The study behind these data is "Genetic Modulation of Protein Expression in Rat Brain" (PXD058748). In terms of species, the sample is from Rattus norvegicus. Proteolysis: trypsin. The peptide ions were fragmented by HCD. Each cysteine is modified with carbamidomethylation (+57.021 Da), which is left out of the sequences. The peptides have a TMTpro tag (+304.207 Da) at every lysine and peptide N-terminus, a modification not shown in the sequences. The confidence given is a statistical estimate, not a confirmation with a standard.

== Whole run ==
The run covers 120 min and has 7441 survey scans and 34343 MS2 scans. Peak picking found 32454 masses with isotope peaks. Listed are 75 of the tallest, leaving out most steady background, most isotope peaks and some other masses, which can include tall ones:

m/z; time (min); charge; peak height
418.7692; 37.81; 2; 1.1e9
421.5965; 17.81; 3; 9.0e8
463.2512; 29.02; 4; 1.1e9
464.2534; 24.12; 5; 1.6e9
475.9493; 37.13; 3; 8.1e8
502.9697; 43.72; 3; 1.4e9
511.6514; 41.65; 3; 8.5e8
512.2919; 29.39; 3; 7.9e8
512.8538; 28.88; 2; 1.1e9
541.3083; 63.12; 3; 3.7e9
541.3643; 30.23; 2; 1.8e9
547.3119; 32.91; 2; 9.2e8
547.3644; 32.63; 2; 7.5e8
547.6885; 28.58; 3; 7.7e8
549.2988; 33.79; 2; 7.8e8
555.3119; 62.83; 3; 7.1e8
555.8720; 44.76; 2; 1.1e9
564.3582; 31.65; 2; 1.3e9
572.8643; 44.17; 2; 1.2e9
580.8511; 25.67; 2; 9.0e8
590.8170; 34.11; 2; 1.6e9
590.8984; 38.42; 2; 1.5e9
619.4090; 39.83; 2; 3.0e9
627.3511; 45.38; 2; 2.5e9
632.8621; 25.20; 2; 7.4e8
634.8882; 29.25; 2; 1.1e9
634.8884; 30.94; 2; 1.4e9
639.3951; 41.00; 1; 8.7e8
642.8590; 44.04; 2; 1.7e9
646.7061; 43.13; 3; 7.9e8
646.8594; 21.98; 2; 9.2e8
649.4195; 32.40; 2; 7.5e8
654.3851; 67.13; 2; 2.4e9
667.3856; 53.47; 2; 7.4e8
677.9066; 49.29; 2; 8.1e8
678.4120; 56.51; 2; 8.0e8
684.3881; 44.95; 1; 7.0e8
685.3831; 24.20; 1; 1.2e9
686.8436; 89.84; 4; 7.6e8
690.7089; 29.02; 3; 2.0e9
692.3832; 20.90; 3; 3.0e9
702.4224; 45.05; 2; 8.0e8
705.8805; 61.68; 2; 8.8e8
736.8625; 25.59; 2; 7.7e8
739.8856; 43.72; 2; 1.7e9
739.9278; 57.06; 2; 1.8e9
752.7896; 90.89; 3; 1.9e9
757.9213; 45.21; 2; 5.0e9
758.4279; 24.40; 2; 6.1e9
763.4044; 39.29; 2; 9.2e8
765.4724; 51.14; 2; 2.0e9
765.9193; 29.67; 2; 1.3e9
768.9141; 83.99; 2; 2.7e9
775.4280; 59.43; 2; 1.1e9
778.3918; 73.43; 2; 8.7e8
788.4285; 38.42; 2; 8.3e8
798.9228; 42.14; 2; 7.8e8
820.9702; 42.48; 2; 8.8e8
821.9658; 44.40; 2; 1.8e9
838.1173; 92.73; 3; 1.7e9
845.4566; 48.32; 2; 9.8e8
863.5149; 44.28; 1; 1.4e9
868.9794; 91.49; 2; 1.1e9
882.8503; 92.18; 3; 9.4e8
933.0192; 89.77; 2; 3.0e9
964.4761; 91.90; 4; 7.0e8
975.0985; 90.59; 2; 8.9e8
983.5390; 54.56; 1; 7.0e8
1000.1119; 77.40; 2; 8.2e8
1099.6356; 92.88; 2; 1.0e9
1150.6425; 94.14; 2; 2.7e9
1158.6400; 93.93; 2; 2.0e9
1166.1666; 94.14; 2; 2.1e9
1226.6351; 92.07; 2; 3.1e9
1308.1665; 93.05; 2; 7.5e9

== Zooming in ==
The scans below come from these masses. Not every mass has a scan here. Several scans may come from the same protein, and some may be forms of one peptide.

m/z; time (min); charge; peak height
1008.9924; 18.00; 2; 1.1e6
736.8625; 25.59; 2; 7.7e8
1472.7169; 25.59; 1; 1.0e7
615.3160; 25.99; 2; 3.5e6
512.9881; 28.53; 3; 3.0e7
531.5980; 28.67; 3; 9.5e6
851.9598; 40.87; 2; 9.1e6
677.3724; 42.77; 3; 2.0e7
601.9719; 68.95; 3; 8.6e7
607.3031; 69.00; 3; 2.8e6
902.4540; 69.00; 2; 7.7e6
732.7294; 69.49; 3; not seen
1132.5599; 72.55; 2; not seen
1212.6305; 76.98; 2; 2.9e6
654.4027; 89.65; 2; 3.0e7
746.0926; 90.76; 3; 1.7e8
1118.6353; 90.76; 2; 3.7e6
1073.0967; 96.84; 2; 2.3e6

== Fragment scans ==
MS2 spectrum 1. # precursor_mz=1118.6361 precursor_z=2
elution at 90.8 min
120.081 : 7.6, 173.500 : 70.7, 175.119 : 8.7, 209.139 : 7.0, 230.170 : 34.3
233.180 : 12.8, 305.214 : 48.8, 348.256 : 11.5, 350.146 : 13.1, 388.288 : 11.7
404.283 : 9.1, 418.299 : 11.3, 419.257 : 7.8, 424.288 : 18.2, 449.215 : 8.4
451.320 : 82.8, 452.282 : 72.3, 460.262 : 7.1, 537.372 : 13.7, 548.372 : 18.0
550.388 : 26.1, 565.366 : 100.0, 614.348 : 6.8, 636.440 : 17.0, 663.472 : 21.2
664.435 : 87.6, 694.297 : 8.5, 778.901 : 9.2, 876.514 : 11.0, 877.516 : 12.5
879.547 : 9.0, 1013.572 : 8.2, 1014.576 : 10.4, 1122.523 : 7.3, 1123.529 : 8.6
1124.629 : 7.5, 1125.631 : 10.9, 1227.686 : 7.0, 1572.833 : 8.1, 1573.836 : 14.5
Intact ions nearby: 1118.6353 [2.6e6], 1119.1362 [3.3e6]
Labelled peaks:
120.081	imm F
305.214	whole tag
350.146	internal PDH
424.288	a1
449.215	internal VPDH
451.320	y1
452.282	b1
537.372	a2
550.388	y2
565.366	b2
636.440	a3
663.472	y3
664.435	b3
694.297	internal PDHVNM
876.514	b5
879.547	y5
1013.572	b6
1014.576	b6 iso1
1124.629	y7
1572.833	y11
1573.836	y11 iso1
Possible identities:
1. FLVPDHVNMSELVK [0.99]

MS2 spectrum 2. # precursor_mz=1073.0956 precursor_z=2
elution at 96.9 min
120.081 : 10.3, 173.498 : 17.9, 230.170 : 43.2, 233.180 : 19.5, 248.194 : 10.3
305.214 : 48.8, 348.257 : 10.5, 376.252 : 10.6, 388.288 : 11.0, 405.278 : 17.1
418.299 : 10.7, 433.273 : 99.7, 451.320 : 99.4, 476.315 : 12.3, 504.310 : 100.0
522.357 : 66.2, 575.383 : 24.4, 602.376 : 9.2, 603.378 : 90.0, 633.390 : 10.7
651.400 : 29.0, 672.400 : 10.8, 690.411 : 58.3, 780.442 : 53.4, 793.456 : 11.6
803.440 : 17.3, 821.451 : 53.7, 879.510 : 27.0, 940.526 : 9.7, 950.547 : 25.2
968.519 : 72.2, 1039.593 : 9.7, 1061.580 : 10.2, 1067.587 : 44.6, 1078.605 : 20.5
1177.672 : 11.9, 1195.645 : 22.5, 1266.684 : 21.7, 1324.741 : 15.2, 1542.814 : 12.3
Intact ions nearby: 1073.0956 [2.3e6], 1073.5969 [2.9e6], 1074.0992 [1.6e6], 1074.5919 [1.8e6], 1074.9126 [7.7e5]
Labelled peaks:
120.081	imm F
305.214	whole tag
405.278	a1
433.273	b1
451.320	y1
476.315	a2
504.310	b2
522.357	y2
575.383	a3
603.378	b3
633.390	y3-H2O
651.400	y3
672.400	b4-H2O
690.411	b4
780.442	y4
793.456	a5
803.440	b5-H2O
821.451	b5
879.510	y5
940.526	a6
950.547	y6
968.519	b6
1039.593	a7
1061.580	y7-NH3
1067.587	b7
1078.605	y7
1177.672	y8
1195.645	b8
1266.684	b9
1324.741	y9
1542.814	y11
Possible identities:
1. QAVSMFVQAVEEAK [0.99]

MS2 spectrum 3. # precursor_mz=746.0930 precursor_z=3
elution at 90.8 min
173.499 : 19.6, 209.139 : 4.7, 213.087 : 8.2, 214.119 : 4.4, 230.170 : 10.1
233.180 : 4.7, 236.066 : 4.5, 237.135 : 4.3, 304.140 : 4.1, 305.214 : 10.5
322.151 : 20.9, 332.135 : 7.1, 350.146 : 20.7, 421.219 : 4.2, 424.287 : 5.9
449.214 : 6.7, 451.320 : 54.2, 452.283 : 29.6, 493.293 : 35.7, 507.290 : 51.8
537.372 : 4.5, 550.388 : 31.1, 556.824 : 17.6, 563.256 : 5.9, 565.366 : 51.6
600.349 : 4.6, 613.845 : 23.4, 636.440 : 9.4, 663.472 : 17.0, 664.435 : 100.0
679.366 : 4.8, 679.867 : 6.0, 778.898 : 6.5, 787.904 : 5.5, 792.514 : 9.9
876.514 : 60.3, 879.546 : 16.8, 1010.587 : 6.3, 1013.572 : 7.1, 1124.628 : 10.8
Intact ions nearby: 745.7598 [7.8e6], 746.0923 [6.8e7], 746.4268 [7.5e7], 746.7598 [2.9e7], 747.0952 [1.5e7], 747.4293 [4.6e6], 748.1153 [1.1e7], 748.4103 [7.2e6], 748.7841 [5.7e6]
The same neutral mass as scan 1, in a different charge state and at about the same time. Recurring here: that scan's b3, b5, b6, y1, y2, y3, y5 and y7.
Labelled peaks:
209.139	internal HV-CO
213.087	internal PD
214.119	internal VN
237.135	internal HV
305.214	whole tag
350.146	internal PDH
424.287	a1
449.214	internal VPDH
451.320	y1
452.283	b1
507.290	b6^2
537.372	a2
550.388	y2
556.824	b7^2
563.256	internal PDHVN
565.366	b2
613.845	b8^2
636.440	a3
663.472	y3
664.435	b3
679.366	b9^2
679.867	b9^2 iso1
792.514	y4
876.514	b5
879.546	y5
1010.587	y6
1013.572	b6
1124.628	y7
Possible identities:
1. FLVPDHVNMSELVK [0.99]

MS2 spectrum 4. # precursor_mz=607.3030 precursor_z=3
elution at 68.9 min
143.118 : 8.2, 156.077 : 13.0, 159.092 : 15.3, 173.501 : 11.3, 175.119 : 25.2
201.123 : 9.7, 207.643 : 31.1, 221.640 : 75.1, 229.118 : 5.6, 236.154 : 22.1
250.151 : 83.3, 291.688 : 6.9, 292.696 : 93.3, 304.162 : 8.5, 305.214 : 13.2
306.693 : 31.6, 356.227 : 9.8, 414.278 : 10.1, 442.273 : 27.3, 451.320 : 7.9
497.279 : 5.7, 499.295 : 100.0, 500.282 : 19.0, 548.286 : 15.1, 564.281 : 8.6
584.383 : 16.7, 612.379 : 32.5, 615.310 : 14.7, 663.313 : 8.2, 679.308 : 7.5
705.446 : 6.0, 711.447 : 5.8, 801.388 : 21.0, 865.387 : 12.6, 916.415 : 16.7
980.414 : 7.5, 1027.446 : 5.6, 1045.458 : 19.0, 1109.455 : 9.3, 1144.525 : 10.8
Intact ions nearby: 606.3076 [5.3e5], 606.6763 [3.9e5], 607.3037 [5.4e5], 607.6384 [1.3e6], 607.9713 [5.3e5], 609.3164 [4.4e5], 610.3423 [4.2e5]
Labelled peaks:
159.092	imm W
175.119	y1
201.123	internal VE-CO
221.640	b1^2
229.118	internal VE
250.151	b2^2
304.162	y2
305.214	whole tag
306.693	b3^2
356.227	b4^2
414.278	a1
442.273	b1
499.295	b2
500.282	y4-CH4SO
564.281	y4
584.383	a3
612.379	b3
615.310	y5-CH4SO
679.308	y5
711.447	b4
801.388	y6-CH4SO
865.387	y6
916.415	y7-CH4SO
980.414	y7
1045.458	y8-CH4SO
1109.455	y8
1144.525	y9-CH4SO
Possible identities:
1. HGIVEDWDLM(ox)ER [0.98]

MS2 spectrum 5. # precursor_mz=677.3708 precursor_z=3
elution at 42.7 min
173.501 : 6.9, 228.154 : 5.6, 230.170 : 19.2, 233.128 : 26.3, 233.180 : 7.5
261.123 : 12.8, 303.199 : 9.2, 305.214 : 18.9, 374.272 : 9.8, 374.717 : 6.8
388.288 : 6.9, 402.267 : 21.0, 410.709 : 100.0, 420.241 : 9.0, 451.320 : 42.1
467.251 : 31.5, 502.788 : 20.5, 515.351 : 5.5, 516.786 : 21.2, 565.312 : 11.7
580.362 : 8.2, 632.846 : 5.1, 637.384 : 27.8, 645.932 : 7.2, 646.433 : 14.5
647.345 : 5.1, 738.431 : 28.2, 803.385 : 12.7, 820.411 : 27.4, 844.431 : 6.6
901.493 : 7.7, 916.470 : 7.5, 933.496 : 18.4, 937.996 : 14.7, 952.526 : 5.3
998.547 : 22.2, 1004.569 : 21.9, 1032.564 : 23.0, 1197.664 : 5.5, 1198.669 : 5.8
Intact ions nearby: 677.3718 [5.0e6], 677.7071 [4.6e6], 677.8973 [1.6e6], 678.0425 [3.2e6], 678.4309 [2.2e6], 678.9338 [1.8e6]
Labelled peaks:
233.128	internal PY-CO
261.123	internal PY
305.214	whole tag
410.709	b4^2
420.241	b1
451.320	y1
467.251	b5^2
516.786	b6^2
565.312	b7^2
580.362	y2
637.384	y3
738.431	y4
803.385	b4-NH3
820.411	b4
901.493	y5
916.470	b5-NH3
933.496	b5
998.547	y6
1004.569	a6
1032.564	b6
Possible identities:
1. DREDLVPYTGEK [0.99]

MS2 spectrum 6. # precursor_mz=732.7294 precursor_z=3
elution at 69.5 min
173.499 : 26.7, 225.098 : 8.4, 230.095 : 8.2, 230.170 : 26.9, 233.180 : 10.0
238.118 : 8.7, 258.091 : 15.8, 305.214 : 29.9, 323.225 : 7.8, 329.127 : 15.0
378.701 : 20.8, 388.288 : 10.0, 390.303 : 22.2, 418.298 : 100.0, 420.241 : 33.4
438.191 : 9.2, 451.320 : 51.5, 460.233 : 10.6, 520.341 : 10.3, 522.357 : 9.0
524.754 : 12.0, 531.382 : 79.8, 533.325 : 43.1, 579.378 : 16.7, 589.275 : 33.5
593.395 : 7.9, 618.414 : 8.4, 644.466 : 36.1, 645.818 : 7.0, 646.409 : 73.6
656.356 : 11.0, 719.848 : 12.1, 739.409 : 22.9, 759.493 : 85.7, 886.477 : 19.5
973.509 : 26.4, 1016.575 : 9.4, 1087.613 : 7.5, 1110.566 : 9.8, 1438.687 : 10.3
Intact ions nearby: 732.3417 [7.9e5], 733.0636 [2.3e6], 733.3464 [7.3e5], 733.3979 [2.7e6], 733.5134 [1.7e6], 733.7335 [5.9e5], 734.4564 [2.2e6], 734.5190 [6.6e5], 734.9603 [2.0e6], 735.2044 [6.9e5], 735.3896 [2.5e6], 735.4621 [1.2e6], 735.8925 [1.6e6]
Labelled peaks:
305.214	whole tag
378.701	b4^2
451.320	y1
460.233	b5^2
522.357	y2
524.754	b6^2
589.275	b7^2
593.395	y3
645.818	b8^2
Possible identities:
1. GHEQYEELLAEAAK [0.99]

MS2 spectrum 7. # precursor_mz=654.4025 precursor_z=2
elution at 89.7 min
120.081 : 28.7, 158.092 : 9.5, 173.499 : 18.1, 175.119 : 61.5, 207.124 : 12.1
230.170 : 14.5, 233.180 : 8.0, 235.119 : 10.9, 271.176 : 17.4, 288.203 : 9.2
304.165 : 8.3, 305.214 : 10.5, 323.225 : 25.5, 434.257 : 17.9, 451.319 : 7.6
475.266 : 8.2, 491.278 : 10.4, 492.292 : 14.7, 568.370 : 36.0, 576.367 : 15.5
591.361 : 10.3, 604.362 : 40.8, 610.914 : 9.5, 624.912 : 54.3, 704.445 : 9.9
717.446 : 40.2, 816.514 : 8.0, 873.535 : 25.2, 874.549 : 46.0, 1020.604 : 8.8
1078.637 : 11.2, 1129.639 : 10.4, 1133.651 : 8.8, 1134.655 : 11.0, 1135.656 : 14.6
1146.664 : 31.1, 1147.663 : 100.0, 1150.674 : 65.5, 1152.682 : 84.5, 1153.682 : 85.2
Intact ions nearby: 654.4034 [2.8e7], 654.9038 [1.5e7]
Labelled peaks:
120.081	imm F
158.092	y1-NH3
175.119	y1
271.176	y2-NH3
288.203	y2
304.165	internal VGF
305.214	whole tag
434.257	b1
475.266	y4-NH3
491.278	b2
492.292	y4
576.367	a3
591.361	y5
604.362	b3
704.445	y6
717.446	b4
816.514	b5
873.535	b6
874.549	y8
1020.604	b7
Possible identities:
1. EGLIVGFIR [0.99]

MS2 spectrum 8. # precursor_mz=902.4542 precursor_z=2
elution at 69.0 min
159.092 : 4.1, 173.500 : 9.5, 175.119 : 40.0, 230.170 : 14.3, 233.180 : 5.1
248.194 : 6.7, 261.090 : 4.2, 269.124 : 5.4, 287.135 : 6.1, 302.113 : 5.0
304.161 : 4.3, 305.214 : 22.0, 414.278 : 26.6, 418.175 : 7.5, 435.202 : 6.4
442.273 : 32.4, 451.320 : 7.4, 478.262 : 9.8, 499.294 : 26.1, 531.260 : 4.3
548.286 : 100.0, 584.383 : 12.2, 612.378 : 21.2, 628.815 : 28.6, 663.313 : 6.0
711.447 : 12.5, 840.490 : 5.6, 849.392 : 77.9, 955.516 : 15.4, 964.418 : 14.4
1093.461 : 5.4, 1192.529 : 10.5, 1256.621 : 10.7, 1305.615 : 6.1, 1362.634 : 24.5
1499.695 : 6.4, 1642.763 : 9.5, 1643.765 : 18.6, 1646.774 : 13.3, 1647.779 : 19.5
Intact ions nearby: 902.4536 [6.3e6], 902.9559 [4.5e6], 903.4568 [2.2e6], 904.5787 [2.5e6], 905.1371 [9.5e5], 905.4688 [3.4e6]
Compared with scan 4, this peptide measures about 15.99 Da lighter. Shared peaks include scan 4's b1, b2, b3, b4, y1 and y2. Moved by the same mass: that scan's y4 to 548.286, y5 to 663.313, y6 to 849.392, y7 to 964.418, y8 to 1093.461.
Labelled peaks:
159.092	imm W
175.119	y1
261.090	internal ME
287.135	y2-NH3
302.113	internal DW
304.161	y2
305.214	whole tag
414.278	a1
418.175	y3-NH3
435.202	y3
442.273	b1
478.262	b6^2
499.294	b2
531.260	y4-NH3
548.286	y4
584.383	a3
612.378	b3
628.815	b8^2
663.313	y5
711.447	b4
840.490	b5
849.392	y6
955.516	b6
964.418	y7
1093.461	y8
1192.529	y9
1256.621	b8
1305.615	y10
1362.634	y11
Possible identities:
1. HGIVEDWDLMER [0.99]

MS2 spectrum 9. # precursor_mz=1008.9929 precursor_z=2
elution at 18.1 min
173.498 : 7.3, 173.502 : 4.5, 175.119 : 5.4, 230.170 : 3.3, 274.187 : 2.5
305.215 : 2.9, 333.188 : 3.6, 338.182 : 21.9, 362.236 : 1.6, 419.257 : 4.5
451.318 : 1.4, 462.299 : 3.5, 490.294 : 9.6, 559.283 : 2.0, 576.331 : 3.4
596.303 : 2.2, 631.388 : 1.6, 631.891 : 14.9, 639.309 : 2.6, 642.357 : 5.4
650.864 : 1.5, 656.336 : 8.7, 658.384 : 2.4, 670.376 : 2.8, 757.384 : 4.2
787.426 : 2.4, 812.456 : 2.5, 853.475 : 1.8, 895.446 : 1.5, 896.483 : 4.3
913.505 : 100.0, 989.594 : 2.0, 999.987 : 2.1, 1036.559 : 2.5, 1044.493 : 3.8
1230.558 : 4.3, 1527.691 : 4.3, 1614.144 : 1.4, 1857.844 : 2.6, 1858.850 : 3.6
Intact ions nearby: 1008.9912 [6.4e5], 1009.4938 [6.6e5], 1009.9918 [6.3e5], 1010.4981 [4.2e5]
Labelled peaks:
175.119	y1
305.215	whole tag
333.188	y3
362.236	b1
419.257	b2
462.299	a3
490.294	b3
559.283	y5
639.309	y6-NH3
656.336	y6
658.384	b5
757.384	y7
787.426	b6
999.987	precursor-H2O^2
1044.493	y10
1230.558	y12
1527.691	y15
Possible identities:
1. GGAPAEGEGTETPPEASR [0.99]

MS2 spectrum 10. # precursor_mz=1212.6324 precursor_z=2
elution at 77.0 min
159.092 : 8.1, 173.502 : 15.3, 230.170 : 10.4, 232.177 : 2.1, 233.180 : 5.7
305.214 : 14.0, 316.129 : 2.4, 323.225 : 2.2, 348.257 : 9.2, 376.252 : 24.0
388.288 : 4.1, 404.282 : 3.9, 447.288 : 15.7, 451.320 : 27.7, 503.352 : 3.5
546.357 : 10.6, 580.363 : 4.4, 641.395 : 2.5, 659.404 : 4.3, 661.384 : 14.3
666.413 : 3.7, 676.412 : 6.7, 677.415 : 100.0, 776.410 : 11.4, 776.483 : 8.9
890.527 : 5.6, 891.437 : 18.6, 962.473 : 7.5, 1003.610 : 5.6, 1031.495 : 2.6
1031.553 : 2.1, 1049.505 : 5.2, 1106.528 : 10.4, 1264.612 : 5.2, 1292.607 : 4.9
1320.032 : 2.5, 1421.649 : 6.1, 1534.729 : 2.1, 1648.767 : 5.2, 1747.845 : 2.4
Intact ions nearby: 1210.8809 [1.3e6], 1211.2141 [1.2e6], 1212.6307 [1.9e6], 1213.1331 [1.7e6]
Labelled peaks:
159.092	imm W
305.214	whole tag
316.129	internal WE
348.257	a1
376.252	b1
447.288	b2
451.320	y1
546.357	b3
580.363	y2
659.404	y3-H2O
661.384	b4
677.415	y3
776.410	b5
776.483	y4
890.527	y5
891.437	b6
962.473	b7
1003.610	y6
1031.495	b8-H2O
1049.505	b8
1106.528	b9
1264.612	a10
1292.607	b10
1421.649	b11
1534.729	b12
1648.767	b13
1747.845	b14
Possible identities:
1. AAVDDDASGWELNVPEK [0.99]

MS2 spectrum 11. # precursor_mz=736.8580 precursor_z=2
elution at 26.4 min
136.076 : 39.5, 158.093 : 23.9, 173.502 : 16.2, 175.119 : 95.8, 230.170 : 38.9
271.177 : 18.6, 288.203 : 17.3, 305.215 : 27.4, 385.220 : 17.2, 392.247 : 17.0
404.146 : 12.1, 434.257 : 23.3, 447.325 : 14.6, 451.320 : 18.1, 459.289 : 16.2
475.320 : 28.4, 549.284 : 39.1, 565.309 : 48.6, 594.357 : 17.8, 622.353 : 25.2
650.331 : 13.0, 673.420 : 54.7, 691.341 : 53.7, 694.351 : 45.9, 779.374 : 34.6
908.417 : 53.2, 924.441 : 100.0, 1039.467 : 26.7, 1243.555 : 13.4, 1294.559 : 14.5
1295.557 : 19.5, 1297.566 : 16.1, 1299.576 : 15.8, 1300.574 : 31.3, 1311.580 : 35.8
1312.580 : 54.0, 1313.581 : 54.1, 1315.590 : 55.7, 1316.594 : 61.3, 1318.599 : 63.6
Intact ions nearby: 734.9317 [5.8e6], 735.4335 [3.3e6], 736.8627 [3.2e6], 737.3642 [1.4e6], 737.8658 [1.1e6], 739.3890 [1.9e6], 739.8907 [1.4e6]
Labelled peaks:
136.076	imm Y
158.093	y1-NH3
175.119	y1
271.177	y2-NH3
288.203	y2
305.215	whole tag
385.220	y3-NH3
434.257	b1
549.284	b2
565.309	y4
650.331	b3
694.351	y5
779.374	b4
908.417	b5
924.441	y7
1039.467	y8
Possible identities:
1. EDTEEYNLR [0.90]

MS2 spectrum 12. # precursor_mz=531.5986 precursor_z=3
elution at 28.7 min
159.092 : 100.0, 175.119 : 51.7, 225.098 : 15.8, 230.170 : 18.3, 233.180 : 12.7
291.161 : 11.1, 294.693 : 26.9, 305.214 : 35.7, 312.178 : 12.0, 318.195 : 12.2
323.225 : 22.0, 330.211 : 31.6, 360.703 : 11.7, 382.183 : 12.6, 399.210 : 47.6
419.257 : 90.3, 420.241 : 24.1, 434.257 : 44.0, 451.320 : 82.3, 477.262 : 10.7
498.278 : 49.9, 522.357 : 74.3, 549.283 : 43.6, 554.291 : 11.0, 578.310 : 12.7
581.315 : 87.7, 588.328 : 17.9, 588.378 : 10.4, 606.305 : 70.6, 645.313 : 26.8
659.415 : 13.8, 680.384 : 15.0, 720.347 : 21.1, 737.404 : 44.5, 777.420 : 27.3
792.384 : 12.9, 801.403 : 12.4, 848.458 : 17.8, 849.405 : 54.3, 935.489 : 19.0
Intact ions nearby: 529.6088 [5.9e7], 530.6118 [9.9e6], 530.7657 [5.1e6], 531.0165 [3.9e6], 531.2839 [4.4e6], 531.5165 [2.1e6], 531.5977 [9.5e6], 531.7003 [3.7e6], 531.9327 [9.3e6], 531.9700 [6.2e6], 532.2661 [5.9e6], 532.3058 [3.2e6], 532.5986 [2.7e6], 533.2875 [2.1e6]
Labelled peaks:
175.119	y1
305.214	whole tag
312.178	y2
382.183	y3-NH3
399.210	y3
792.384	y6
801.403	b5
849.405	y7
Possible identities:
1. MGNHGVYMSHR [0.50]

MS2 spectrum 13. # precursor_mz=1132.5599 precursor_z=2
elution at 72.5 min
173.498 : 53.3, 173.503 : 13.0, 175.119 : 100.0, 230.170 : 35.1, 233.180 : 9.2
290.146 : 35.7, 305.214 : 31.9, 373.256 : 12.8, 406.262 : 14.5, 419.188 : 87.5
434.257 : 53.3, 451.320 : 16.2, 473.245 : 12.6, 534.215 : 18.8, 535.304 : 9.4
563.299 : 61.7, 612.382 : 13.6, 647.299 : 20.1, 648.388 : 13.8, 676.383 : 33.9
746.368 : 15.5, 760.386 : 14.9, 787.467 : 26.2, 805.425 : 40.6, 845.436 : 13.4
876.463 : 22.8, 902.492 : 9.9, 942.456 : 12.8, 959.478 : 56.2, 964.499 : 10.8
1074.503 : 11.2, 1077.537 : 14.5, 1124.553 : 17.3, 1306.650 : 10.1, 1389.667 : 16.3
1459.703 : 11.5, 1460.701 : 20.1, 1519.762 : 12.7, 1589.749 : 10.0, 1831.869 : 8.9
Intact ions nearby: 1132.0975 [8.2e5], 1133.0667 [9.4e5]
Labelled peaks:
175.119	y1
290.146	y2
305.214	whole tag
406.262	a1
419.188	y3
434.257	b1
534.215	y4
535.304	a2
563.299	b2
647.299	y5
648.388	a3
676.383	b3
746.368	y6
805.425	b4
845.436	y7
876.463	b5
942.456	y8-NH3
959.478	y8
1074.503	y9
1077.537	b7
1459.703	y13
1460.701	y13 iso1
Possible identities:
1. EEIEASNIDNVVLDEDR [0.99]

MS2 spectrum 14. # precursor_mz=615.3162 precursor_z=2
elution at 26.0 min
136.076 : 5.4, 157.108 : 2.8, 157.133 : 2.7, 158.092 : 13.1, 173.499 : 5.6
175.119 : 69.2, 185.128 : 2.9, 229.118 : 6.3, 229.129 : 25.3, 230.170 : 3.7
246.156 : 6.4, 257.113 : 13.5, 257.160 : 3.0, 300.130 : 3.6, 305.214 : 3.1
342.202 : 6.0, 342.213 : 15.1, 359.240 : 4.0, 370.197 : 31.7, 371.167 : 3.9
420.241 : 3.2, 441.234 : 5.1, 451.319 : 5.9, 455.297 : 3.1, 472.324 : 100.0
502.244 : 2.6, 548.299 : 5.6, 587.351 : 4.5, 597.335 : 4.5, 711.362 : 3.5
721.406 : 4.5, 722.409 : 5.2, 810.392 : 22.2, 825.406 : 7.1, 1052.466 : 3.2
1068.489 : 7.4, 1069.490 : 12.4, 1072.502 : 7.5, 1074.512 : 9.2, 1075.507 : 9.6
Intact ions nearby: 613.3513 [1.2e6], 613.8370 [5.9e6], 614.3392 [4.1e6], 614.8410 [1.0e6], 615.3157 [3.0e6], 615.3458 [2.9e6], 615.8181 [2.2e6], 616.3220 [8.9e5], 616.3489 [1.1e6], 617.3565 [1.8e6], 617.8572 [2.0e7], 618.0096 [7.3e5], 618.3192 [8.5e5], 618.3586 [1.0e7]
Labelled peaks:
136.076	imm Y
157.108	y1-H2O
158.092	y1-NH3
175.119	y1
257.160	y2-NH3
305.214	whole tag
420.241	b1
502.244	y4-NH3
548.299	b3
711.362	b4
810.392	y7
825.406	b5
Possible identities:
1. DGAYNMVR [0.99]

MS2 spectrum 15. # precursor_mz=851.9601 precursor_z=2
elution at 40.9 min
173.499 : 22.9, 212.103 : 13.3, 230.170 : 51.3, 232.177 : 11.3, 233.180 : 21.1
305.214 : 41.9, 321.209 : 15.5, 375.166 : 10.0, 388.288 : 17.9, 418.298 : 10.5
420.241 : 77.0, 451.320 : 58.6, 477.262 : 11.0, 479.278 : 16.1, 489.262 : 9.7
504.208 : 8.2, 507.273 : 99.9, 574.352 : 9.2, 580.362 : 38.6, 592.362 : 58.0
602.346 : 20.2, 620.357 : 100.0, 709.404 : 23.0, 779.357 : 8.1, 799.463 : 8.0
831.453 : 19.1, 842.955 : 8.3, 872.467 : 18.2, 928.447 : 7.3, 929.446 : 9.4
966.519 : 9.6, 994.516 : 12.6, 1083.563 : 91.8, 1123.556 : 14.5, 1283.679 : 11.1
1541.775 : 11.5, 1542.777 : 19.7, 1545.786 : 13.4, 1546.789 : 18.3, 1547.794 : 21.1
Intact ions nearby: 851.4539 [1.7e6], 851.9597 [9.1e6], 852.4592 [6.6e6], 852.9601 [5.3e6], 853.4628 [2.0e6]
Labelled peaks:
212.103	internal PN
305.214	whole tag
375.166	internal PNY
420.241	b1
451.320	y1
479.278	a2
489.262	b2-H2O
504.208	internal PNYE
507.273	b2
580.362	y2
592.362	a3
602.346	b3-H2O
620.357	b3
709.404	y3
831.453	b5
842.955	precursor-H2O^2
872.467	y4
966.519	a6
994.516	b6
1083.563	y6
1123.556	b7
1283.679	y8
Possible identities:
1. DSLPNYEEK [0.99]

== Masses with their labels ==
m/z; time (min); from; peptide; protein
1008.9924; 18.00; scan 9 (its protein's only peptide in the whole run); GGAPAEGEGTETPPEASR; Dnmt3a (rests on one peptide)
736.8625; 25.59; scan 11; EDTEEYNLR; Hnrnpa3
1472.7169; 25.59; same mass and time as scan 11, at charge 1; EDTEEYNLR; Hnrnpa3
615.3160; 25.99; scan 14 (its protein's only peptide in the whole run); DGAYNMVR; Ripor1 (rests on one peptide)
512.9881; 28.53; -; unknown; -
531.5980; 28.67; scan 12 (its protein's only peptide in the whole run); MGNHGVYMSHR (only a guess); RCG43375 (A6IWU5), if the peptide is right (rests on one peptide)
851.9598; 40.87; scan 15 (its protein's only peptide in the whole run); DSLPNYEEK; Adi1 (rests on one peptide)
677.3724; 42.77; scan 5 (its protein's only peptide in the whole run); DREDLVPYTGEK; Tmod1 (rests on one peptide)
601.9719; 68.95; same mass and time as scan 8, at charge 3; HGIVEDWDLMER; Actr3
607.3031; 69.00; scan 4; HGIVEDWDLM(ox)ER; Actr3
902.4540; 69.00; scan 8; HGIVEDWDLMER; Actr3
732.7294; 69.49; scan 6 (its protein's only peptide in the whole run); GHEQYEELLAEAAK; Nsd3 (rests on one peptide)
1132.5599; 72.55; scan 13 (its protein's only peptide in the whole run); EEIEASNIDNVVLDEDR; Supt5h (rests on one peptide)
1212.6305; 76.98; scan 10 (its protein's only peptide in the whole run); AAVDDDASGWELNVPEK; Naa35 (rests on one peptide)
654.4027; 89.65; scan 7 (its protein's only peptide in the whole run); EGLIVGFIR; Vps51 (rests on one peptide)
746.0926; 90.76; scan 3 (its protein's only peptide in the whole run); FLVPDHVNMSELVK; Map1lc3a (rests on one peptide)
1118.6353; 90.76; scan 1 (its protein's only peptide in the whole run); FLVPDHVNMSELVK; Map1lc3a (rests on one peptide)
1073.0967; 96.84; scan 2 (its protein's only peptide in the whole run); QAVSMFVQAVEEAK; Aldh7a1 (rests on one peptide)